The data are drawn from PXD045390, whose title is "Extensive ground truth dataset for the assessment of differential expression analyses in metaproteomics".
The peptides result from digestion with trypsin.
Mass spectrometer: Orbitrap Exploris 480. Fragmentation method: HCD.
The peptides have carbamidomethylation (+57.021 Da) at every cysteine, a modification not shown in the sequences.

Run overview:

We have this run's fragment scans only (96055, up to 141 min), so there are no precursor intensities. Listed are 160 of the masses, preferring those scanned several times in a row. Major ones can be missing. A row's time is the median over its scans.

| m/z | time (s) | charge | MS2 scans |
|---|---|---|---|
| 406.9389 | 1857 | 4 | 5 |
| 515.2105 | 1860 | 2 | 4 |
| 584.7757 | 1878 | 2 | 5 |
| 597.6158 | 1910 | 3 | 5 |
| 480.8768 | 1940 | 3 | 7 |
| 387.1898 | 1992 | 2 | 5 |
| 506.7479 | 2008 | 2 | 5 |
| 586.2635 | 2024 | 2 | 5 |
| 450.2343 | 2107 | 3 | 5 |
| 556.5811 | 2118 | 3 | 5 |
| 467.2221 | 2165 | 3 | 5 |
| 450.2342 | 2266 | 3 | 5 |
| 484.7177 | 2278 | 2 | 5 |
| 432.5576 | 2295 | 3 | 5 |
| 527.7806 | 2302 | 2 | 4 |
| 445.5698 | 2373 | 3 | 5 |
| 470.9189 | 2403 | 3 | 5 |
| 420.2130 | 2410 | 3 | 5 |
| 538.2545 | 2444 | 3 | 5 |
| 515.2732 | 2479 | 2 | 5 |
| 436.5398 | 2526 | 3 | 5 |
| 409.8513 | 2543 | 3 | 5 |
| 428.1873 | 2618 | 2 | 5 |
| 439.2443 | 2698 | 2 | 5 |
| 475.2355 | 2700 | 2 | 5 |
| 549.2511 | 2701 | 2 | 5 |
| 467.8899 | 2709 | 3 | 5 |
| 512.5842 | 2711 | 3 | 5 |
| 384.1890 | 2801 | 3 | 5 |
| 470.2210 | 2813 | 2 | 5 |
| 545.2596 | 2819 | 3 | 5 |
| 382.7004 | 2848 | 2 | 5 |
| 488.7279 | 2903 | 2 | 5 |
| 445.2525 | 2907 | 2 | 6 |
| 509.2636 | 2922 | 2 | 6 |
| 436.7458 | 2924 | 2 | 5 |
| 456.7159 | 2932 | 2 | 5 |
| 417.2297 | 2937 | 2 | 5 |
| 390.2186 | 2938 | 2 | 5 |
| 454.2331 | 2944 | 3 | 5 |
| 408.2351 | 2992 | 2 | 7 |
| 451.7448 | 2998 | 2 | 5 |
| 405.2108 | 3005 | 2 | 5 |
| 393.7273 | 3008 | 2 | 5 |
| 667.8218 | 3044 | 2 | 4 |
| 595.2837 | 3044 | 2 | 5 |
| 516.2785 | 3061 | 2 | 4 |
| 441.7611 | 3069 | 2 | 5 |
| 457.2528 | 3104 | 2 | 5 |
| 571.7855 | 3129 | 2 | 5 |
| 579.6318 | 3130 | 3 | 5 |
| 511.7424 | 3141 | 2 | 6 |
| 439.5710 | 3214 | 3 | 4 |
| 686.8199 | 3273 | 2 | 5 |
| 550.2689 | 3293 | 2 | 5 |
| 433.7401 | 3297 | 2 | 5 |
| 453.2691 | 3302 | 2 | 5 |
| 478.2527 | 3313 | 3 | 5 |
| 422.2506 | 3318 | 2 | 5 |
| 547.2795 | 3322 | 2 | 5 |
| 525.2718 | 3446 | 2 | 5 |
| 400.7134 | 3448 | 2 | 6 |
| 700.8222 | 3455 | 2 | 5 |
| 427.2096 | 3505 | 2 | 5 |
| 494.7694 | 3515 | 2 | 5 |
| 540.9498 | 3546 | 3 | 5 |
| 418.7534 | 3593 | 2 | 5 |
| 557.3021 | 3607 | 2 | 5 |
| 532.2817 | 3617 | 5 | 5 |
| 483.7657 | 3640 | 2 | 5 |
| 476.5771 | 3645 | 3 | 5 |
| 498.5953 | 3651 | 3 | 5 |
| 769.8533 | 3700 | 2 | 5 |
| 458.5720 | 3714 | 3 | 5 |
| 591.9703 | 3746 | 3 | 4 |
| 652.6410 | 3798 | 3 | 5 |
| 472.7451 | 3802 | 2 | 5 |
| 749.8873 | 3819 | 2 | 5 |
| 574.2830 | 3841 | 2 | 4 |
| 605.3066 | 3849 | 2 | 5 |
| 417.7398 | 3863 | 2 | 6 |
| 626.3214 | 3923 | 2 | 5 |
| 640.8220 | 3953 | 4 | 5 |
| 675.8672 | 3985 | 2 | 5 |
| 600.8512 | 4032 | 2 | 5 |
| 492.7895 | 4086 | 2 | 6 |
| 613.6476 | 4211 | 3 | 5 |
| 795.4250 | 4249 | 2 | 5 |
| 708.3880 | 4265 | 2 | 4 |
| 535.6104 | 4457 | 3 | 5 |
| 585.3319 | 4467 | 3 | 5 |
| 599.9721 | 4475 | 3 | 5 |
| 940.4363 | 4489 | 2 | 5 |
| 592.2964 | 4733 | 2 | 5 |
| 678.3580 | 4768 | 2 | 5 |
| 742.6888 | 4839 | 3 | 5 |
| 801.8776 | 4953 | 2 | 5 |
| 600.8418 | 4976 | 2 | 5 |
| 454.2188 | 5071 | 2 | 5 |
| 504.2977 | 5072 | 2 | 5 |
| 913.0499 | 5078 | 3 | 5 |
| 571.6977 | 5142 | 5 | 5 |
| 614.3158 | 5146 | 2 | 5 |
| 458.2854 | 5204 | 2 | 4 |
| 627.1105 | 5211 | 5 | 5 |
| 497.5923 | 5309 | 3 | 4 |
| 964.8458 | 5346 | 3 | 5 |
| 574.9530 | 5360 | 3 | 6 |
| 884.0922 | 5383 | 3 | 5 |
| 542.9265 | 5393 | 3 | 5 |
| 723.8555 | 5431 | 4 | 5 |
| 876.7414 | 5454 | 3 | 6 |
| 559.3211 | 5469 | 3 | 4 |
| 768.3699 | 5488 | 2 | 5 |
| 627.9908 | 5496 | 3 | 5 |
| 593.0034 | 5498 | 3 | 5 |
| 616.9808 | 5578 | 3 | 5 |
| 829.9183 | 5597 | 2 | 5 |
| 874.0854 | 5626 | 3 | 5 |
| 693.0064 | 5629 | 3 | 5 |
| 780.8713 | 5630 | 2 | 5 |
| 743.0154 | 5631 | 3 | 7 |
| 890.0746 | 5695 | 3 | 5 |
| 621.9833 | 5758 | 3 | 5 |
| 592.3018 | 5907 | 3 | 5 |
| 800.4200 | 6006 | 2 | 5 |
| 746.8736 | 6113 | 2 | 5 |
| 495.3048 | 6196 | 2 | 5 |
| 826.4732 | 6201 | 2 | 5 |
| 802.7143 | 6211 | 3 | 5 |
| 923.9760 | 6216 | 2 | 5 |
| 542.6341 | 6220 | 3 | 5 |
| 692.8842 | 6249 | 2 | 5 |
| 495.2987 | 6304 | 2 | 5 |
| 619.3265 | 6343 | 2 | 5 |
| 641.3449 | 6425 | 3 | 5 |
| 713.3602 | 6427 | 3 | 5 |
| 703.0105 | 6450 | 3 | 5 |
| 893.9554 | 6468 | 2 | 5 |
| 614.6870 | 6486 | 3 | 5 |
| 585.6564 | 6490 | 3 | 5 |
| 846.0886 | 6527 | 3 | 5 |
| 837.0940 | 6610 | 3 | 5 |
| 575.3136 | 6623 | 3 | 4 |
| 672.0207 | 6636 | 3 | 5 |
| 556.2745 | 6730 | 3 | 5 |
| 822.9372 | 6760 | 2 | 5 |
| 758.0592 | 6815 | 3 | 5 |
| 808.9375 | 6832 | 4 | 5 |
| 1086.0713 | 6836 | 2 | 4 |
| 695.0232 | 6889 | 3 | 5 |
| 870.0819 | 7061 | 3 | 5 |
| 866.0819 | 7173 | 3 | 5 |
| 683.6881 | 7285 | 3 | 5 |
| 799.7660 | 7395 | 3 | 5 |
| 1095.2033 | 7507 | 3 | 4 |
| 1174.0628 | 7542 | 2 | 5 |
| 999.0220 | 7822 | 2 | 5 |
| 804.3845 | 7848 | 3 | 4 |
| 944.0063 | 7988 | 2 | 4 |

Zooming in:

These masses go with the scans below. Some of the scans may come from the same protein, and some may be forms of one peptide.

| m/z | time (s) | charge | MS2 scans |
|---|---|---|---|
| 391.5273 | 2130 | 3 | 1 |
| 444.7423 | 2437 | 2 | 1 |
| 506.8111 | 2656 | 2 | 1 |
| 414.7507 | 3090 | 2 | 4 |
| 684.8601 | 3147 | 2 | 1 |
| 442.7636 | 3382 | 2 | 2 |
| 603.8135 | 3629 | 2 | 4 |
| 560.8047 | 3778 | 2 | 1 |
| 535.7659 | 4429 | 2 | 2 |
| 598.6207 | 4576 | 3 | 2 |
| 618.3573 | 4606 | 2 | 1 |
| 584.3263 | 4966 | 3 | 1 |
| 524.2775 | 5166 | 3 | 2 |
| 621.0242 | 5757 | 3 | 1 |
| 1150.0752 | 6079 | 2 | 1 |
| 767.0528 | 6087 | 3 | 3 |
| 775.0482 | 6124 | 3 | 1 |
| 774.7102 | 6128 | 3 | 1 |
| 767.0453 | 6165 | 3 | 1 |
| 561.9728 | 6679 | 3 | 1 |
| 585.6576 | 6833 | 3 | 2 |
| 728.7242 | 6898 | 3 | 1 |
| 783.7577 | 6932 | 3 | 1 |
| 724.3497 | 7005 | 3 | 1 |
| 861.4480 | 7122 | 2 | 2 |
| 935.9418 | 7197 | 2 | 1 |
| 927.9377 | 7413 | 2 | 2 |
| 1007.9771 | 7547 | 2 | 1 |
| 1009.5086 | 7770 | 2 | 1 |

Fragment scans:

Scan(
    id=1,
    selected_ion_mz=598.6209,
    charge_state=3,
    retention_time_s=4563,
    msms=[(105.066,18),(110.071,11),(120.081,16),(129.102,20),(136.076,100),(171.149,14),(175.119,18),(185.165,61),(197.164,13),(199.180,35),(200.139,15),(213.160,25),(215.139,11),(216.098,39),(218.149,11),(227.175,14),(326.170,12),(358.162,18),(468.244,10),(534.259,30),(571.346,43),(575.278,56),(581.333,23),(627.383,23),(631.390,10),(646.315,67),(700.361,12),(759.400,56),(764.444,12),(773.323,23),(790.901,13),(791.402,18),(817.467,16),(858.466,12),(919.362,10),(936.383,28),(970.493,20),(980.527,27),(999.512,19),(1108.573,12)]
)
Possible identities:
1) NLCEQGAYVLAGNADAK (probable)
From: Transketolase (cbbT, Q1MC36, Rhizobium johnstonii)
Fragment ions: 136.076 imm. Y, 646.315 y7, 759.400 y8, 575.278 y6, 936.383 b8, 773.323 b7, 129.102 y1-18, 200.139 a2, 858.466 y9, 218.149 y2, 919.362 b8-17

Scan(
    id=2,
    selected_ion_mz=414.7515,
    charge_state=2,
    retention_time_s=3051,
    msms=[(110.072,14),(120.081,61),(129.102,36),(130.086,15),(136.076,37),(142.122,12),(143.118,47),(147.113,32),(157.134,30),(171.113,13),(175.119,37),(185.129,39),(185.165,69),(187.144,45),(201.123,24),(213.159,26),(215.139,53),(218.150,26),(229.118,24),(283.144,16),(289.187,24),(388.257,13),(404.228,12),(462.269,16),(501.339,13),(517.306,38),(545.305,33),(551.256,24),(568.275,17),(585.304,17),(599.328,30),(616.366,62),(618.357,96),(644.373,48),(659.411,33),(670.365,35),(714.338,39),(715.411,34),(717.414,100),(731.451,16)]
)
Possible identities:
1) IAVEAAVR (favoured)
From: Transketolase (cbbT, Q1MC36, Rhizobium johnstonii), if the peptide is right
Fragment ions: 644.373 y6, 185.129 b2, 175.119 y1, 715.411 y7, 545.305 y5, 157.134 a2

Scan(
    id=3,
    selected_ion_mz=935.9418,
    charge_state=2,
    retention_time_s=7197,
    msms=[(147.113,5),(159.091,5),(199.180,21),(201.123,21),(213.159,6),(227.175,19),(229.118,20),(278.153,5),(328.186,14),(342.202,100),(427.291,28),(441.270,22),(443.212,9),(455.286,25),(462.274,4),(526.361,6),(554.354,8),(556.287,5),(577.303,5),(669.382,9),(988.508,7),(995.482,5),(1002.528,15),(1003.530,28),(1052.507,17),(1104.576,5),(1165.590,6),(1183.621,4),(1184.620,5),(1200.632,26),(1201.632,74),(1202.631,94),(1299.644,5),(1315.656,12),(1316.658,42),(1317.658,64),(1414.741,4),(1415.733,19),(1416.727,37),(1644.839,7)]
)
Possible identities:
1) EGWDAFIGPEGTFIGM(ox)K (probable)
From: Transketolase (cbbT, Q1MC36, Rhizobium johnstonii)
Fragment ions: 1052.507 y10, 988.508 y10-64, 1165.590 y11, 995.482 y9, 147.113 y1, 159.091 imm. W
Looks chimeric with: LLDIVDPTPQTVDALMK/2 at m/z 935.01, with 227.175 b2, 278.153 y2, 342.202 b3, 455.286 b4, 462.274 y4, 554.354 b5, 577.303 y5, 669.382 b6, 1002.528 y9, 1200.632 y11, 1315.656 y12

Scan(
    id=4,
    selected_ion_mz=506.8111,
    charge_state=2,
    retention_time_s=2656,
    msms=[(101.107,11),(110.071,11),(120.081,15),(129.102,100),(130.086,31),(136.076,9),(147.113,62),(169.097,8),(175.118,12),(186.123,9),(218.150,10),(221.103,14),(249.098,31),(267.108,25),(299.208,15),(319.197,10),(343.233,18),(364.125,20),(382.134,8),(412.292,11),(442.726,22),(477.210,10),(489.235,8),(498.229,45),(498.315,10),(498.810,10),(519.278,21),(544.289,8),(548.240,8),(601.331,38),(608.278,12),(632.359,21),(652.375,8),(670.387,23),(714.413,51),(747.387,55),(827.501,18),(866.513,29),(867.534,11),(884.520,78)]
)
Possible identities:
1) KGILGNSPVK (secure)
From: Transketolase (cbbT, Q1MC36, Rhizobium johnstonii)
Fragment ions: 129.102 y1-18, 884.520 y9, 147.113 y1, 714.413 y7, 601.331 y6, 130.086 y1-17, 866.513 b9, 670.387 b7, 827.501 y8, 343.233 y3, 299.208 b3, 412.292 b4, 101.107 a1, 186.123 b2, 169.097 b2-17, 652.375 b7-18

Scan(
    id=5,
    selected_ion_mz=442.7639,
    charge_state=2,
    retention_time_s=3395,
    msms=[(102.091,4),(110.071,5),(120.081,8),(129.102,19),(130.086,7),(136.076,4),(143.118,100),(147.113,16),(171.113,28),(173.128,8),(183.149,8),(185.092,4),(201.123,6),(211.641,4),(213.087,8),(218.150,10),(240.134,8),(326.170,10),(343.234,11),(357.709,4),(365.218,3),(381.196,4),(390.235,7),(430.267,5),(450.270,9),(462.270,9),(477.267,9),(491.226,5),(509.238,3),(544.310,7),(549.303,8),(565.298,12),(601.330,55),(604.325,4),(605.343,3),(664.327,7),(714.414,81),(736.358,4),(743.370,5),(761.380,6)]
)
Relative to scan 4, the neutral mass is about 128.09 Da lighter. Shared peaks include scan 4's y1, y3, y6 and y7. Shifted by that mass: scan 4's b3 to 171.113 (b2 here).
Possible identities:
1) GILGNSPVK (secure)
From: Transketolase (cbbT, Q1MC36, Rhizobium johnstonii)
Fragment ions: 143.118 a2, 714.414 y7, 601.330 y6, 171.113 b2, 129.102 y1-18, 147.113 y1, 343.234 y3, 130.086 y1-17, 544.310 y5, 430.267 y4, 357.709 y7^2, 185.092 internal-SP
Looks chimeric with: ELHELNLSTAAK/3 at m/z 442.57, with 218.150 y2, 390.235 y4, 477.267 y5, 509.238 b4, 736.358 b6

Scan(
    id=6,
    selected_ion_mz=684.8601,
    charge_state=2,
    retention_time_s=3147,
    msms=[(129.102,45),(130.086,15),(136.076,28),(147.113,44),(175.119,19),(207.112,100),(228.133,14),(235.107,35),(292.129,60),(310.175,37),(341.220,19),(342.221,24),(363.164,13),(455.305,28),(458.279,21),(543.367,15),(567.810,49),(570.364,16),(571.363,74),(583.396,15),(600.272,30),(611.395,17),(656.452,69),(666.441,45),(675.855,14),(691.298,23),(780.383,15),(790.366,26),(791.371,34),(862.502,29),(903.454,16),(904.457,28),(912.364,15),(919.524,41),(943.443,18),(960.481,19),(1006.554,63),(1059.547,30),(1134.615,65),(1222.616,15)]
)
Possible identities:
1) SFGASGPVKEVYK (secure)
From: Transketolase (cbbT, Q1MC36, Rhizobium johnstonii)
Fragment ions: 207.112 a2, 1134.615 y11, 1006.554 y9, 292.129 b3, 567.810 y11^2, 129.102 y1-18, 147.113 y1, 919.524 y8, 310.175 y2, 235.107 b2, 1059.547 b11, 862.502 y7, 136.076 imm. Y, 960.481 b10, 943.443 b10-17, 1222.616 b12, 130.086 y1-17, 675.855 prec-18^2, 363.164 b4

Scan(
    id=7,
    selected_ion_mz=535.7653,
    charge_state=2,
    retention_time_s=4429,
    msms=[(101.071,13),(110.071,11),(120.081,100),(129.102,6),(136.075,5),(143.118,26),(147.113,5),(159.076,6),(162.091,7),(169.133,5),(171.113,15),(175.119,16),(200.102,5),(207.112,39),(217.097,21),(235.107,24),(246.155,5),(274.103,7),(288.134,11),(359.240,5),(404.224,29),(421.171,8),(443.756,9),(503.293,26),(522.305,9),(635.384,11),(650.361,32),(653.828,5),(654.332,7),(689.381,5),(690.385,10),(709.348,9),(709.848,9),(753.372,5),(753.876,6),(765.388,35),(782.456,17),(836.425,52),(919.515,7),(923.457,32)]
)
Possible identities:
1) FSADFVSAAR (secure)
From: Precorrin-8x methylmutase (cobH, Q1M5A5, Rhizobium johnstonii)
Fragment ions: 120.081 imm. F, 836.425 y8, 207.112 a2, 765.388 y7, 923.457 y9, 650.361 y6, 404.224 y4, 503.293 y5, 235.107 b2, 217.097 b2-18, 175.119 y1, 288.134 b3-18, 421.171 b4, 274.103 internal-SAD, 159.076 internal-SA, 246.155 y2
Looks chimeric with: VAQSDANHFLYLAR/3 at m/z 535.61, with 171.113 b2, 359.240 y3, 522.305 y4, 635.384 y5, 782.456 y6, 919.515 y7

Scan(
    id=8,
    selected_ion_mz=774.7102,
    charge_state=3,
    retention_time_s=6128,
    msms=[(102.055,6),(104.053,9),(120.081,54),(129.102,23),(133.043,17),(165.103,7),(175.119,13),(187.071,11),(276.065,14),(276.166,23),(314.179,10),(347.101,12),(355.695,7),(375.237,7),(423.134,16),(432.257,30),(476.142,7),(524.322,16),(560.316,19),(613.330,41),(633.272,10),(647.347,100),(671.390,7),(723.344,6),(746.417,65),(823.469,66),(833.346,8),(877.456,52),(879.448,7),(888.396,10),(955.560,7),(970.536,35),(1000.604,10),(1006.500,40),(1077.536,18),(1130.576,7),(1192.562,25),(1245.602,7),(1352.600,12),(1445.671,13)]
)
Possible identities:
1) DALKGGAPIFCDAEMVSQGVTR (secure)
From: Precorrin-8x methylmutase (cobH, Q1M5A5, Rhizobium johnstonii)
Fragment ions: 647.347 y6, 823.469 b9, 746.417 y7, 120.081 imm. F, 877.456 y8, 613.330 b7, 1006.500 y9, 970.536 b10, 432.257 y4, 1192.562 y11, 276.166 y2, 560.316 y5, 1077.536 y10, 133.043 imm. C(cam), 423.134 internal-FCD, 276.065 internal-CD, 175.119 y1, 1445.671 b14, 347.101 internal-CDA, 1352.600 y12, 187.071 b2, 633.272 internal-PIFCD, 104.053 imm. M, 476.142 internal-CDAE, 1130.576 b11, 1245.602 b12, 375.237 y3, 355.695 b8^2, 723.344 b14^2, 102.055 imm. E

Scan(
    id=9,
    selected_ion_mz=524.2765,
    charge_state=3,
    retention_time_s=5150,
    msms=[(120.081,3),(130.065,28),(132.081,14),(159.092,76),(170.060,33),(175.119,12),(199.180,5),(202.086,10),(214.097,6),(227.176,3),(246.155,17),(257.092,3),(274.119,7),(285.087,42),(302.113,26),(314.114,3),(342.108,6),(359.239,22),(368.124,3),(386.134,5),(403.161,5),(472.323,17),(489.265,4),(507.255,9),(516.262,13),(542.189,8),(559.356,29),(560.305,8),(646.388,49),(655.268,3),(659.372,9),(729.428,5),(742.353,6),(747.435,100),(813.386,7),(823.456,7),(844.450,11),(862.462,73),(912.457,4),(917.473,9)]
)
Possible identities:
1) HFGITADAVVAAAEAK (probable)
From: Transketolase (cbbT, Q1MC36, Rhizobium johnstonii)
Fragment ions: 659.372 y7, 560.305 y6, 813.386 b8, 742.353 b7, 489.265 y5, 912.457 b9, 120.081 imm. F
Looks chimeric with: WDTSSLLAR/2 at m/z 524.77, with 175.119 y1, 246.155 y2, 302.113 b2, 359.239 y3, 403.161 b3, 472.323 y4, 559.356 y5, 646.388 y6, 747.435 y7, 862.462 y8

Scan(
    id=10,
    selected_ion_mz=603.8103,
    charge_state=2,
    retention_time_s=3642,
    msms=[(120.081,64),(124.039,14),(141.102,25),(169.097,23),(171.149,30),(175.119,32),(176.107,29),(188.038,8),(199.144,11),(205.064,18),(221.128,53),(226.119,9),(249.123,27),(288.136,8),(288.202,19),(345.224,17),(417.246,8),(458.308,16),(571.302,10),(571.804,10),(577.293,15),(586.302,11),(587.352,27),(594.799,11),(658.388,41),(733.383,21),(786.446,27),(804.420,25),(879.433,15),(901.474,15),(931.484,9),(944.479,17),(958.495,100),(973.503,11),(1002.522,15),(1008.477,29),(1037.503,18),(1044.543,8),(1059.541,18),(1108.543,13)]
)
Possible identities:
1) FTGDQAEIAVR (secure)
From: Precorrin-8x methylmutase (cobH, Q1M5A5, Rhizobium johnstonii)
Fragment ions: 958.495 y9, 120.081 imm. F, 221.128 a2, 658.388 y6, 175.119 y1, 587.352 y5, 786.446 y7, 249.123 b2, 1059.541 y10, 345.224 y3, 458.308 y4, 901.474 y8, 594.799 prec-18^2, 288.136 b3-18
Looks chimeric with: VVGM(ox)AGVLDSSR/2 at m/z 603.82, with 199.144 b2, 577.293 y5, 733.383 y7, 804.420 y8, 1008.477 y10

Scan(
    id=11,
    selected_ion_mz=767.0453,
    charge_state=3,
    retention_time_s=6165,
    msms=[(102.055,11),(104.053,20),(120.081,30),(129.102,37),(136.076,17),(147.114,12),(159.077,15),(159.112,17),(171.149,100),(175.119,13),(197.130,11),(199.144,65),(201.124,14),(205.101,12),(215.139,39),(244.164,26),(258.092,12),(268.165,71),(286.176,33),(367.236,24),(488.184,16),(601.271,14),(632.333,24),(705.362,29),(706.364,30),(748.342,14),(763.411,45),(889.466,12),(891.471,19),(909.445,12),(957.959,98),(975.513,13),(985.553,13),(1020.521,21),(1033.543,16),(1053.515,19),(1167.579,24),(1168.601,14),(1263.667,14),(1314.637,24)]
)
Possible identities:
1) VVSVPCTELFFEQPEAYRK (probable)
From: Transketolase (cbbT, Q1MC36, Rhizobium johnstonii)
Fragment ions: 171.149 a2, 957.959 y15^2, 268.165 b3-18, 199.144 b2, 763.411 y6, 129.102 y1-18, 286.176 b3, 120.081 imm. F, 705.362 y11-18^2, 1167.579 y9, 1314.637 y10, 367.236 b4-18, 1020.521 y8, 891.471 y7, 136.076 imm. Y, 488.184 internal-PCTE, 601.271 internal-PCTEL, 258.092 internal-PC, 147.114 y1, 909.445 y14^2, 102.055 imm. E, 197.130 internal-VP

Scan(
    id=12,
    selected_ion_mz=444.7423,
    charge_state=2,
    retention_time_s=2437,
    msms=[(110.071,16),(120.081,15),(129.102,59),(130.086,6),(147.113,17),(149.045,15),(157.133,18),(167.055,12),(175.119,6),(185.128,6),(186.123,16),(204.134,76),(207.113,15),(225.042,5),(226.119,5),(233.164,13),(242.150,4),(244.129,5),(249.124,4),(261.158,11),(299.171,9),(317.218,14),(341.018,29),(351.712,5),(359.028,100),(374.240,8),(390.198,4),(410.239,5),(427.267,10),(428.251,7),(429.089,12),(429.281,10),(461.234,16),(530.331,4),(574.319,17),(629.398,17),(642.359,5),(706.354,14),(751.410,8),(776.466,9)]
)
Possible identities:
1) GEKIAEGGK (secure)
From: a variant or close relative of Allantoinase (pucH, Q1MME3, Rhizobium johnstonii)
Fragment ions: 204.134 y2, 129.102 y1-18, 147.113 y1, 574.319 y6, 186.123 y2-18, 461.234 y5, 261.158 y3, 428.251 b4, 130.086 y1-17, 351.712 y7^2, 244.129 y3-17, 410.239 b4-18, 390.198 y4

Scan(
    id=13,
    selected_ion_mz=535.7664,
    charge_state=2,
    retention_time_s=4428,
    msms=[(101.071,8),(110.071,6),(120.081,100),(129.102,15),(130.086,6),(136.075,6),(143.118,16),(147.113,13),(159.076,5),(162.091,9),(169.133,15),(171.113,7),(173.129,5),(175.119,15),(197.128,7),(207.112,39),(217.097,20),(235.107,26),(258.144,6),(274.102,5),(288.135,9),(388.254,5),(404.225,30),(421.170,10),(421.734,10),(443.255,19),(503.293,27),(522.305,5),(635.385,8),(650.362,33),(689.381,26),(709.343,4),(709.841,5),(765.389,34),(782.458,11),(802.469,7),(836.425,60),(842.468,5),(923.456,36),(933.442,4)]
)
Same precursor as scan 7 and at about the same time. The peaks in common include that scan's b4, y1, y4, y5, y6, y7, y8 and y9.
Possible identities:
1) FSADFVSAAR (secure)
From: Precorrin-8x methylmutase (cobH, Q1M5A5, Rhizobium johnstonii)
Fragment ions: 120.081 imm. F, 836.425 y8, 207.112 a2, 923.456 y9, 765.389 y7, 650.362 y6, 404.225 y4, 503.293 y5, 235.107 b2, 217.097 b2-18, 175.119 y1, 421.170 b4, 288.135 b3-18, 258.144 internal-VSA, 274.102 internal-SAD, 159.076 internal-SA

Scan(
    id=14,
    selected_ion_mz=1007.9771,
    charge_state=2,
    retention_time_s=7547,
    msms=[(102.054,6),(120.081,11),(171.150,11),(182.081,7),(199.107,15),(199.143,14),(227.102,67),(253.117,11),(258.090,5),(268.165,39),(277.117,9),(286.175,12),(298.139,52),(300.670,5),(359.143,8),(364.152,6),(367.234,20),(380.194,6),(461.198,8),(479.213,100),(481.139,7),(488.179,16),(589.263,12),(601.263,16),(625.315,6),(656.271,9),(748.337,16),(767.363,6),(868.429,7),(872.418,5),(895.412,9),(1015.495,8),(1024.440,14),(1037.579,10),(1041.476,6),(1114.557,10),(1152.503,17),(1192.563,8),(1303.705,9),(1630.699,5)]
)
Possible identities:
1) VVSVPCTELFFEQPEAY (probable)
From: Transketolase (cbbT, Q1MC36, Rhizobium johnstonii)
Fragment ions: 479.213 y4, 227.102 internal-PE, 298.139 internal-PEA, 268.165 b3-18, 367.234 b4-18, 488.179 internal-PCTE, 601.263 internal-PCTEL, 199.107 internal-PE-28, 199.143 b2, 589.263 y5-18, 286.175 b3, 120.081 imm. F, 171.150 a2, 253.117 y2, 1114.557 b10-18, 277.117 internal-FE, 461.198 y4-18, 182.081 y1, 364.152 y3-18, 102.054 imm. E, 872.418 b8, 1630.699 y13, 258.090 internal-PC

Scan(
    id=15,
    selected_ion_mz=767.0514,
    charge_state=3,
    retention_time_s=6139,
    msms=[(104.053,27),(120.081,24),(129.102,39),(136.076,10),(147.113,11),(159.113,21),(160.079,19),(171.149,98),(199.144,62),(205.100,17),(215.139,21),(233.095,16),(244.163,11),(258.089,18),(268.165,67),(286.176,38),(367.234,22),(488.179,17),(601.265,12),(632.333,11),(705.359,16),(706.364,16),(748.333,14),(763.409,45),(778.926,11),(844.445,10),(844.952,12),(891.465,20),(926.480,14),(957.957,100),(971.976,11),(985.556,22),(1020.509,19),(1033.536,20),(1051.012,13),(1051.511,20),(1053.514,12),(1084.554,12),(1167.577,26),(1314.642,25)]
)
Same precursor as scan 11 and at about the same time. Recurring here: scan 11's b3, y1, y6, y7, y8, y9, y10 and y15^2.
Possible identities:
1) VVSVPCTELFFEQPEAYRK (secure)
From: Transketolase (cbbT, Q1MC36, Rhizobium johnstonii)
Fragment ions: 957.957 y15^2, 171.149 a2, 268.165 b3-18, 199.144 b2, 763.409 y6, 129.102 y1-18, 286.176 b3, 1167.577 y9, 1314.642 y10, 120.081 imm. F, 367.234 b4-18, 1051.511 y17^2 M+1, 891.465 y7, 1020.509 y8, 258.089 internal-PC, 488.179 internal-PCTE, 705.359 y11-18^2, 748.333 internal-PCTELF, 1051.012 y17^2, 601.265 internal-PCTEL, 147.113 y1, 136.076 imm. Y

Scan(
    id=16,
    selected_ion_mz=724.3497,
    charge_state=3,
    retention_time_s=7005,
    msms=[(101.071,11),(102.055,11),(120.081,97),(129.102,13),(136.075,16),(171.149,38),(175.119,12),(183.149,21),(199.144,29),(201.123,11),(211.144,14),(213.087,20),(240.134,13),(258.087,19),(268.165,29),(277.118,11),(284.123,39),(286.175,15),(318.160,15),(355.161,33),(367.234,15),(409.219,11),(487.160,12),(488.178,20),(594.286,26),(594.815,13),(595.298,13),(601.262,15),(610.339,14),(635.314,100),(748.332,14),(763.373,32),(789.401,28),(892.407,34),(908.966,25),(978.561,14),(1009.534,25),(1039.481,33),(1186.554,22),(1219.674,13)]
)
Compared with scan 11, the neutral mass is about 128.09 Da lighter. The peaks in common include that scan's b2 and b3. Shifted by that mass: that scan's y6 to 635.314 (y5 here), y7 to 763.373 (y6 here), y9 to 1039.481 (y8 here), y10 to 1186.554 (y9 here).
Possible identities:
1) VVSVPCTELFFEQPEAYR (probable)
From: Transketolase (cbbT, Q1MC36, Rhizobium johnstonii)
Fragment ions: 635.314 y5, 120.081 imm. F, 171.149 a2, 892.407 y7, 355.161 internal-EQP, 1039.481 y8, 763.373 y6, 268.165 b3-18, 199.144 b2, 1186.554 y9, 488.178 internal-PCTE, 136.075 imm. Y, 601.262 internal-PCTEL, 318.160 y5^2, 367.234 b4-18, 286.175 b3, 748.332 internal-PCTELF, 175.119 y1, 101.071 imm. Q, 102.055 imm. E, 409.219 y3, 277.118 internal-FE

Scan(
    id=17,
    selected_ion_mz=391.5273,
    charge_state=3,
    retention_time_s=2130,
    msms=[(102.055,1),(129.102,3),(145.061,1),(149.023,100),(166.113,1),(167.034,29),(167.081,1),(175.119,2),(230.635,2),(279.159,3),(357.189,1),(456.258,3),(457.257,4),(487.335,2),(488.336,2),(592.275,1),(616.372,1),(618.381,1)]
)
Possible identities: no confident match

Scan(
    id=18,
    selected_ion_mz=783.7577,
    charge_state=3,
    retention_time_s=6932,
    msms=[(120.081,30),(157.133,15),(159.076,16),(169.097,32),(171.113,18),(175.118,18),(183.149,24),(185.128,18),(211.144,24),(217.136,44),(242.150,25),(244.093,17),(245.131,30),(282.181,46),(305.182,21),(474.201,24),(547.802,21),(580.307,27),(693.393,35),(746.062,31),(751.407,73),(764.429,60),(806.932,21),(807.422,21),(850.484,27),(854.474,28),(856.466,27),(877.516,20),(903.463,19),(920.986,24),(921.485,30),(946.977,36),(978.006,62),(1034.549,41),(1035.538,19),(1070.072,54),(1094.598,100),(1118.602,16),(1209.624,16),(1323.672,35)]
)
Possible identities:
1) LPALNEVICTLRDPATPELAR (probable)
From: Precorrin-8x methylmutase (cobH, Q1M5A5, Rhizobium johnstonii)
Fragment ions: 978.006 y17^2, 1070.072 y19^2, 282.181 b3, 1034.549 y18^2, 746.062 y20^3, 921.485 y16^2 M+1, 854.474 y8, 856.466 y15^2, 211.144 b2, 183.149 a2, 920.986 y16^2, 806.932 y14^2, 175.118 y1, 1118.602 y20^2
Looks chimeric with: IMNDPFVGSLTFAR/2 at m/z 784.40, with 245.131 b2, 474.201 b4, 751.407 y7, 850.484 y8, 1094.598 y10, 1209.624 y11, 1323.672 y12

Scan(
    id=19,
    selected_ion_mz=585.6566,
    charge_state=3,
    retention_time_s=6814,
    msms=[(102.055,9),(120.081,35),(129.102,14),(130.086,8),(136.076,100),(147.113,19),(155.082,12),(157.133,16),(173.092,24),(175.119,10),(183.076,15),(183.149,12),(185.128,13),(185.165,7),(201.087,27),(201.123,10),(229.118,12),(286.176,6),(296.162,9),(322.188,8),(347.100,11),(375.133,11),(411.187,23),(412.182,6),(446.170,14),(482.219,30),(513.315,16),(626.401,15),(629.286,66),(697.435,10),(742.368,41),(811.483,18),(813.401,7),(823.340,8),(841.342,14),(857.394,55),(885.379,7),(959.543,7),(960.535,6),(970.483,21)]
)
Possible identities:
1) LGGSAMTAAAINALARPGL (favoured)
2) LGGSAMTAAALNALARPGL (outside chance)
From: Precorrin-8x methylmutase (cobH, Q1M5A5, Rhizobium johnstonii)
Fragment ions, assuming the first: 811.483 y8, 513.315 y5, 626.401 y6, 697.435 y7, 813.401 b10-18, 286.176 y3
Looks chimeric with: EALDLFCFR/2 at m/z 585.78, with 175.119 y1, 201.087 b2, 322.188 y2, 482.219 y3, 629.286 y4, 742.368 y5, 857.394 y6, 970.483 y7

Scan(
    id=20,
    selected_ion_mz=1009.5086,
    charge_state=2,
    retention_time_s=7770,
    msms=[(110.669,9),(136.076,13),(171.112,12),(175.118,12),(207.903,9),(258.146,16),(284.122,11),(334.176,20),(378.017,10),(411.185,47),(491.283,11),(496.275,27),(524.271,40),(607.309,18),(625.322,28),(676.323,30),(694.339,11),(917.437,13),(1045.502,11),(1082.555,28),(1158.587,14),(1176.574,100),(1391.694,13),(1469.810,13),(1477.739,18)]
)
Possible identities: none found

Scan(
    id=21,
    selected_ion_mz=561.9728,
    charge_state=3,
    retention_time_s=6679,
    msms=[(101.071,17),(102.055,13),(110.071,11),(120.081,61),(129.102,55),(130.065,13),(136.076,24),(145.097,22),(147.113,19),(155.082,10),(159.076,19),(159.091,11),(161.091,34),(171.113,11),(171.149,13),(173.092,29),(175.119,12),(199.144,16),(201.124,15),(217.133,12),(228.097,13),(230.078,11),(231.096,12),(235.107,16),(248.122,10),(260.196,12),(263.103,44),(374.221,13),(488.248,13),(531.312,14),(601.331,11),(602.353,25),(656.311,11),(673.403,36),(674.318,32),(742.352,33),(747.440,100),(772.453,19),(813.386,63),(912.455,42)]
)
Relative to scan 9, this peptide measures about 113.09 Da heavier. Recurring here: scan 9's b7, b8 and b9. Moved by the same mass: that scan's y5 to 602.353 (y6 here), y7 to 772.453 (y8 here).
Possible identities:
1) HFGITADAVVAAAEAKL (probable)
From: Transketolase (cbbT, Q1MC36, Rhizobium johnstonii)
Fragment ions: 813.386 b8, 120.081 imm. F, 912.455 b9, 742.352 b7, 602.353 y6, 772.453 y8, 531.312 y5, 102.055 imm. E, 260.196 y2, 110.071 imm. H

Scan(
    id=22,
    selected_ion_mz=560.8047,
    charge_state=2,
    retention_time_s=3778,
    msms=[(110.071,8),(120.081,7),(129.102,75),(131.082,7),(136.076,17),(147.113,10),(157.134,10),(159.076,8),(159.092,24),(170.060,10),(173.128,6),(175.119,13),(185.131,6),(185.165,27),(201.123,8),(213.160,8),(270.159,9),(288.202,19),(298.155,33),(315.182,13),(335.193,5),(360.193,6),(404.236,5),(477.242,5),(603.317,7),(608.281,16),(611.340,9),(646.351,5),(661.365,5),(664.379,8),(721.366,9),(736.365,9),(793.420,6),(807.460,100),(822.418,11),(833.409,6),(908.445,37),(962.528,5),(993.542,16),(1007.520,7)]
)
Possible identities:
1) IVDEGYVAVR (secure)
From: Allantoinase (pucH, Q1MME3, Rhizobium johnstonii)
Fragment ions: 908.445 y8, 185.165 a2, 136.076 imm. Y, 175.119 y1, 213.160 b2, 664.379 y6, 1007.520 y9, 793.420 y7
Looks chimeric with: KWPVYLSTK/2 at m/z 561.32, with 147.113 y1, 315.182 b2, 335.193 y3, 611.340 y5, 807.460 y7, 993.542 y8

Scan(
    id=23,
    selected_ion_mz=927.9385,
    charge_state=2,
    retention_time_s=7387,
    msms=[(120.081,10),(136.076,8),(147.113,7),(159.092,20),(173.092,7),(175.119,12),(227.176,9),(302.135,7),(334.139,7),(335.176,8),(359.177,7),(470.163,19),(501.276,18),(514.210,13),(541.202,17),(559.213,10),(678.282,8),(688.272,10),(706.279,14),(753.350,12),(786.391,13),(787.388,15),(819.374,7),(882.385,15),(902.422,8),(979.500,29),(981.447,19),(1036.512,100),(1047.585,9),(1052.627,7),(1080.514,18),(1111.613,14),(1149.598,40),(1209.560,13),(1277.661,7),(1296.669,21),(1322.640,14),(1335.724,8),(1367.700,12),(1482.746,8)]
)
Against scan 3, this peptide measures about 16.01 Da lighter. Shared peaks include that scan's y1. Shifted by that mass: that scan's y10 to 1036.512, y11 to 1149.598.
Possible identities:
1) EGWDAFIGPEGTFIGMK (secure)
From: Transketolase (cbbT, Q1MC36, Rhizobium johnstonii)
Fragment ions: 1036.512 y10, 1149.598 y11, 979.500 y9, 1296.669 y12, 159.092 imm. W, 470.163 b4-18, 541.202 b5-18, 706.279 b6, 1367.700 y13, 120.081 imm. F, 559.213 b5, 688.272 b6-18, 335.176 y3, 1482.746 y14, 147.113 y1, 334.139 internal-DAF, 819.374 b7

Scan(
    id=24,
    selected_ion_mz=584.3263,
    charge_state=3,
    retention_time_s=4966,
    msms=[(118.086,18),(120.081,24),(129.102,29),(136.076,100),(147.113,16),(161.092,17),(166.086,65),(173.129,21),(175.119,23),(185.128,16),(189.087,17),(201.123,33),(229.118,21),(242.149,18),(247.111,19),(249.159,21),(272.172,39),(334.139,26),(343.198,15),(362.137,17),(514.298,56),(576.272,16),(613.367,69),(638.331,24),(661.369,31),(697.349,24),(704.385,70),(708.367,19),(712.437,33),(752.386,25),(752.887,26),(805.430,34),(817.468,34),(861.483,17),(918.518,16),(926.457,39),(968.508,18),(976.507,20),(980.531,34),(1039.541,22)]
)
Possible identities:
1) GALTPGKDADIVVLEPR (secure)
From: Allantoinase (pucH, Q1MME3, Rhizobium johnstonii)
Fragment ions: 613.367 y5, 514.298 y4, 926.457 b10, 272.172 y2, 712.437 y6, 175.119 y1, 1039.541 b11, 242.149 b3, 343.198 b4

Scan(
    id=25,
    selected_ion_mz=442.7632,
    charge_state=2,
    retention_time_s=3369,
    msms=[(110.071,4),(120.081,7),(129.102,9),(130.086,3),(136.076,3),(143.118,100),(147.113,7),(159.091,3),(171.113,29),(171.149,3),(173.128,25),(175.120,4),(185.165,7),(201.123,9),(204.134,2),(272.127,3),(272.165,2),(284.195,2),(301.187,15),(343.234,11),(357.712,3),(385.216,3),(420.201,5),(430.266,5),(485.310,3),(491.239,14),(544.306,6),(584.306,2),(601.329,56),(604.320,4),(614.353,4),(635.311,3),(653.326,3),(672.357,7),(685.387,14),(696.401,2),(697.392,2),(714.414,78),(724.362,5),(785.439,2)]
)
Same precursor as scan 5 and at about the same time. Recurring here: that scan's b2, y1, y3, y4, y5, y6, y7 and y7^2.
Possible identities:
1) GILGNSPVK (secure)
From: Transketolase (cbbT, Q1MC36, Rhizobium johnstonii)
Fragment ions: 143.118 a2, 714.414 y7, 601.329 y6, 171.113 b2, 343.234 y3, 129.102 y1-18, 147.113 y1, 544.306 y5, 430.266 y4, 357.712 y7^2, 130.086 y1-17, 697.392 y7-17, 584.306 y6-17, 696.401 y7-18, 284.195 b3
Looks chimeric with: EAHTTLAIAMNR/3 at m/z 443.23, with 175.120 y1, 420.201 y3, 491.239 y4, 604.320 y5, 653.326 b6, 724.362 b7

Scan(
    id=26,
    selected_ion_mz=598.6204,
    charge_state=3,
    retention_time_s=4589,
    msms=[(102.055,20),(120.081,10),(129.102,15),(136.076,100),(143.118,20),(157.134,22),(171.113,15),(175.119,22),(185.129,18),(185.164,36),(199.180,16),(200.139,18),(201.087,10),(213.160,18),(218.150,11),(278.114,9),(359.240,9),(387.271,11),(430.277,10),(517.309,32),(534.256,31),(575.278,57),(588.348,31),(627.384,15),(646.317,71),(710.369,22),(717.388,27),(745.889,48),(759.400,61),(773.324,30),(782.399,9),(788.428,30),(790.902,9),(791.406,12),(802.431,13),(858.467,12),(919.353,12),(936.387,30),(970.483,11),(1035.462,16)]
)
Same precursor as scan 1 and at about the same time. Recurring here: scan 1's b7, b8, y2, y6, y7, y8 and y9.
Possible identities:
1) NLCEQGAYVLAGNADAK (probable)
From: Transketolase (cbbT, Q1MC36, Rhizobium johnstonii)
Fragment ions: 136.076 imm. Y, 646.317 y7, 759.400 y8, 575.278 y6, 185.164 internal-VL-28, 773.324 b7, 936.387 b8, 157.134 internal-LA-28, 102.055 imm. E, 185.129 internal-LA, 200.139 a2, 213.160 internal-VL, 1035.462 b9, 129.102 y1-18, 858.467 y9, 919.353 b8-17, 218.150 y2
Looks chimeric with: AVTALSGRPHAETQALAEASALAR/4 at m/z 598.58, with 171.113 b2, 175.119 y1, 359.240 y3, 430.277 y4, 517.309 y5, 588.348 y6, 717.388 y7, 788.428 y8

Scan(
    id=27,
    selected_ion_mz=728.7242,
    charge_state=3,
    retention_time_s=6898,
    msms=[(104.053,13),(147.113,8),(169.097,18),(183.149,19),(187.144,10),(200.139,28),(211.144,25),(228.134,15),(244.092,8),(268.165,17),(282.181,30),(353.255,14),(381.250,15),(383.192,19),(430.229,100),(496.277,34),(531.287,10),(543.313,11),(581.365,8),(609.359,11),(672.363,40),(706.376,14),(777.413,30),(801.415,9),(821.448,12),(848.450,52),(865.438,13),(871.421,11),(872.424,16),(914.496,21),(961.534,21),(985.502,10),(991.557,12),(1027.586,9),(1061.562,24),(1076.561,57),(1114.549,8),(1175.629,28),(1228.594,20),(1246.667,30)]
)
Possible identities:
1) DGAPKPAAILGMPVGFVGAAESK isolated at M+1 (probable)
From: Precorrin-8x methylmutase (cobH, Q1M5A5, Rhizobium johnstonii)
Fragment ions: 496.277 b11^2, 1061.562 y11, 961.534 y20-18^2, 865.438 y9, 104.053 imm. M, 821.448 b9, 991.557 b11, 531.287 y11^2, 244.092 b3, 147.113 y1

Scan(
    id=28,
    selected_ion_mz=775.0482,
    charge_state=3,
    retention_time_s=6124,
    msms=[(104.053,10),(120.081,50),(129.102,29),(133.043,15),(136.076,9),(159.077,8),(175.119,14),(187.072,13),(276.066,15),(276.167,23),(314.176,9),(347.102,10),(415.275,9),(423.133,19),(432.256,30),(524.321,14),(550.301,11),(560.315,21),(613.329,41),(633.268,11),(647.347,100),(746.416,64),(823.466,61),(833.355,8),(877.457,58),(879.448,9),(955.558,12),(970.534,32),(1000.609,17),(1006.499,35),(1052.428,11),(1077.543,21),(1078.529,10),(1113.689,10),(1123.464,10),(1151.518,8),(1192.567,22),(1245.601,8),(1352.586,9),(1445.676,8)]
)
Possible identities:
1) DALKGGAPIFCDAEMVSQGVTR isolated at M+1 (secure)
From: Precorrin-8x methylmutase (cobH, Q1M5A5, Rhizobium johnstonii)
Fragment ions: 647.347 y6, 746.416 y7, 823.466 b9, 877.457 y8, 120.081 imm. F, 613.329 b7, 1006.499 y9, 970.534 b10, 432.256 y4, 276.167 y2, 1192.567 y11, 1077.543 y10, 560.315 y5, 423.133 internal-FCD, 276.066 internal-CD, 133.043 imm. C(cam), 175.119 y1, 187.072 b2, 633.268 internal-PIFCD, 347.102 internal-CDA, 104.053 imm. M, 1352.586 y12, 1445.676 b14, 1245.601 b12, 159.077 a2

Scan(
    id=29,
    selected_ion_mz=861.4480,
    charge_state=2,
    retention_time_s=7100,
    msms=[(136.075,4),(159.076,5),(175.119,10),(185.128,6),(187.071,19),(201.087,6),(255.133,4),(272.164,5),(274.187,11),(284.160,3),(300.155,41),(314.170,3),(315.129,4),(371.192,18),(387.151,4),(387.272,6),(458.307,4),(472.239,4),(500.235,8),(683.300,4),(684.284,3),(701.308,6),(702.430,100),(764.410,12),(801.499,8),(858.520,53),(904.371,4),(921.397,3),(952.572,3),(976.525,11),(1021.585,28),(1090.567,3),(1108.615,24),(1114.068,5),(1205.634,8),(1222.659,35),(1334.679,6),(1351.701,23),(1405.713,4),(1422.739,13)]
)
Possible identities:
1) DALAENSYGVPFAIVR (secure)
From: Precorrin-8x methylmutase (cobH, Q1M5A5, Rhizobium johnstonii)
Fragment ions: 702.430 y6, 858.520 y8, 300.155 b3, 1222.659 y11, 1021.585 y9, 1108.615 y10, 1351.701 y12, 187.071 b2, 371.192 b4, 1422.739 y13, 274.187 y2, 175.119 y1, 801.499 y7, 500.235 b5, 1205.634 y11-17, 701.308 b7, 1334.679 y12-17, 201.087 internal-AE, 387.272 y3, 185.128 internal-AL, 272.164 a3, 159.076 a2, 904.371 b9-17, 458.307 y4, 315.129 internal-AEN, 1405.713 y13-17, 136.075 imm. Y, 472.239 a5, 683.300 b7-18, 314.170 internal-LAE, 921.397 b9, 684.284 b7-17

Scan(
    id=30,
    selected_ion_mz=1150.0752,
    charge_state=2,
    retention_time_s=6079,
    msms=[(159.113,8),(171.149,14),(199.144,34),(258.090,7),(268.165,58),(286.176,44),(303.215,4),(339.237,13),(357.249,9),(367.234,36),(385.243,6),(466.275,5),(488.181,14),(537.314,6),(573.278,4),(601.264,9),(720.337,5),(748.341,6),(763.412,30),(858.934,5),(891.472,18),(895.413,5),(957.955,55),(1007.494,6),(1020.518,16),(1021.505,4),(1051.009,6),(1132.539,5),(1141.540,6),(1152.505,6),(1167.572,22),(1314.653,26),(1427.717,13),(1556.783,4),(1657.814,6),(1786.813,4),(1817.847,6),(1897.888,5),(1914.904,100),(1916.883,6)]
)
The same neutral mass as scan 15, at another charge. Shared peaks include scan 15's b3, y6, y7, y8, y9, y10, y15^2 and y17^2.
Possible identities:
1) VVSVPCTELFFEQPEAYRK (secure)
From: Transketolase (cbbT, Q1MC36, Rhizobium johnstonii)
Fragment ions: 1914.904 y15, 268.165 b3-18, 957.955 y15^2, 286.176 b3, 367.234 b4-18, 199.144 b2, 763.412 y6, 1314.653 y10, 1167.572 y9, 891.472 y7, 1020.518 y8, 171.149 a2, 488.181 internal-PCTE, 1427.717 y11, 357.249 a4, 601.264 internal-PCTEL, 258.090 internal-PC, 1657.814 y13, 385.243 b4, 1051.009 y17^2, 1817.847 y14, 537.314 y4, 1141.540 prec-17^2, 1007.494 y16^2, 466.275 y3, 1897.888 y15-17, 1556.783 y12, 303.215 y2

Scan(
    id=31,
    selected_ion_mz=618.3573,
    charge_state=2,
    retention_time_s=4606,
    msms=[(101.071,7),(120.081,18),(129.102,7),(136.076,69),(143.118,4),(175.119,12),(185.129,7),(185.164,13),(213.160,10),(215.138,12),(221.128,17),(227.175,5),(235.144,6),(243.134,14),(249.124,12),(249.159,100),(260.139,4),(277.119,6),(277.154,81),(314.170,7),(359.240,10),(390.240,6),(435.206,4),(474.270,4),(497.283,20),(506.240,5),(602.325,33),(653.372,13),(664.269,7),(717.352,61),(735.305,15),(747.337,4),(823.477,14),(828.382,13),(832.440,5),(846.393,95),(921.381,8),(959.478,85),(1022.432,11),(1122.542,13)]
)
Possible identities:
1) IAEVGLGVPPAGR (probable)
From: Allantoinase (pucH, Q1MME3, Rhizobium johnstonii)
Fragment ions: 497.283 y5, 823.477 y9, 653.372 y7, 175.119 y1, 185.129 b2, 314.170 b3
Looks chimeric with: LYIEDGADIAR/2 at m/z 618.32, with 277.154 b2, 359.240 y3, 390.240 b3, 474.270 y4, 602.325 y6, 717.352 y7, 846.393 y8, 959.478 y9, 1122.542 y10

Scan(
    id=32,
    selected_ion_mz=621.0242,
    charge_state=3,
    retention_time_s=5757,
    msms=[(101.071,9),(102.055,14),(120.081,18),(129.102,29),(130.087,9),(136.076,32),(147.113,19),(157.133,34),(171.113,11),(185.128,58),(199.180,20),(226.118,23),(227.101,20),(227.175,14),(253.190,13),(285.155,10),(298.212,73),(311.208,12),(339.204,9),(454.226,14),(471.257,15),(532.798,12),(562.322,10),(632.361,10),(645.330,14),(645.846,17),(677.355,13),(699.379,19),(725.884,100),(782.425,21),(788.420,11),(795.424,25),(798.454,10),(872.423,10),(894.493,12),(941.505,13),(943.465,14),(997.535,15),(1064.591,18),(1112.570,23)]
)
Possible identities:
1) ALILPGAIDAQVHSLSQK (secure)
From: Allantoinase (pucH, Q1MME3, Rhizobium johnstonii)
Fragment ions: 725.884 y14^2, 298.212 b3, 185.128 b2, 157.133 a2, 129.102 y1-18, 1112.570 y10, 226.118 internal-PGA, 782.425 y15^2, 199.180 internal-LI-28, 147.113 y1, 699.379 y6, 997.535 y9, 227.175 internal-LI, 454.226 internal-PGAID, 677.355 y13^2, 562.322 y5, 798.454 y7, 130.087 y1-17, 101.071 imm. Q, 339.204 internal-LPGA
Looks chimeric with: KWIHSIVAEPEIGQVYEGTVVK/4 at m/z 621.33, with 632.361 y6, 795.424 y7, 894.493 y8, 1064.591 b9

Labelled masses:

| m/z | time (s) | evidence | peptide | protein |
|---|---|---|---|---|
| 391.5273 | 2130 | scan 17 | unknown | - |
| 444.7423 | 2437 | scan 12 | GEKIAEGGK | a variant or close relative of pucH |
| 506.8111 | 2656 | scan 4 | KGILGNSPVK | cbbT |
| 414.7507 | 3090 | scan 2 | IAVEAAVR (uncertain) | cbbT, if the peptide is right |
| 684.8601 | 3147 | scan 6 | SFGASGPVKEVYK | cbbT |
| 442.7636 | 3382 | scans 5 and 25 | GILGNSPVK | cbbT |
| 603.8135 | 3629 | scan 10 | FTGDQAEIAVR | cobH |
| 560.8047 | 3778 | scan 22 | IVDEGYVAVR | pucH |
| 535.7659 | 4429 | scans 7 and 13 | FSADFVSAAR | cobH |
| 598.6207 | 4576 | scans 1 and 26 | NLCEQGAYVLAGNADAK | cbbT |
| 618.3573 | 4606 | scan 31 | IAEVGLGVPPAGR | pucH |
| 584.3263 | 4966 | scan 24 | GALTPGKDADIVVLEPR | pucH |
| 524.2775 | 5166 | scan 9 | HFGITADAVVAAAEAK | cbbT |
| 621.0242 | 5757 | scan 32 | ALILPGAIDAQVHSLSQK | pucH |
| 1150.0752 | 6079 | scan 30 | VVSVPCTELFFEQPEAYRK | cbbT |
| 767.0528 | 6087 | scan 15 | VVSVPCTELFFEQPEAYRK | cbbT |
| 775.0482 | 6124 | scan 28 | DALKGGAPIFCDAEMVSQGVTR isolated at M+1 | cobH |
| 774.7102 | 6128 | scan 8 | DALKGGAPIFCDAEMVSQGVTR | cobH |
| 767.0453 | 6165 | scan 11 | VVSVPCTELFFEQPEAYRK | cbbT |
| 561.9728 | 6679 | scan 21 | HFGITADAVVAAAEAKL | cbbT |
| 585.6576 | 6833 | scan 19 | LGGSAMTAAAINALARPGL (I or L uncertain) | cobH |
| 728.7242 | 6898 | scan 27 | DGAPKPAAILGMPVGFVGAAESK isolated at M+1 | cobH |
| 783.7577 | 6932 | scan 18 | LPALNEVICTLRDPATPELAR | cobH |
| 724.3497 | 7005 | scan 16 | VVSVPCTELFFEQPEAYR | cbbT |
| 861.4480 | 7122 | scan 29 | DALAENSYGVPFAIVR | cobH |
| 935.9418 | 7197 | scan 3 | EGWDAFIGPEGTFIGM(ox)K | cbbT |
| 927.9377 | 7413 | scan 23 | EGWDAFIGPEGTFIGMK | cbbT |
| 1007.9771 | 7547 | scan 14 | VVSVPCTELFFEQPEAY | cbbT |
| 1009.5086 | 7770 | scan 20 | unknown | - |

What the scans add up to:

- Scans 1, 3, 4, 5, 6, 9, 11, 14, 15, 16, 21, 23, 25, 26 and 30: 10 peptides of Transketolase (cbbT, Q1MC36, Rhizobium johnstonii). These scans cover residues 530-546, 575-602 and 611-657 of its 657 residues. Scan 2 may belong here too.
- Scans 7, 8, 10, 13, 18, 19, 27, 28 and 29: 7 peptides of Precorrin-8x methylmutase (cobH, Q1M5A5, Rhizobium johnstonii). These scans cover residues 30-40, 56-87, 90-110, 151-189 and 192-210 of its 210 residues.
- Scans 12, 22, 24, 31 and 32: 5 peptides of Allantoinase (pucH, Q1MME3, Rhizobium johnstonii) or of its close relatives.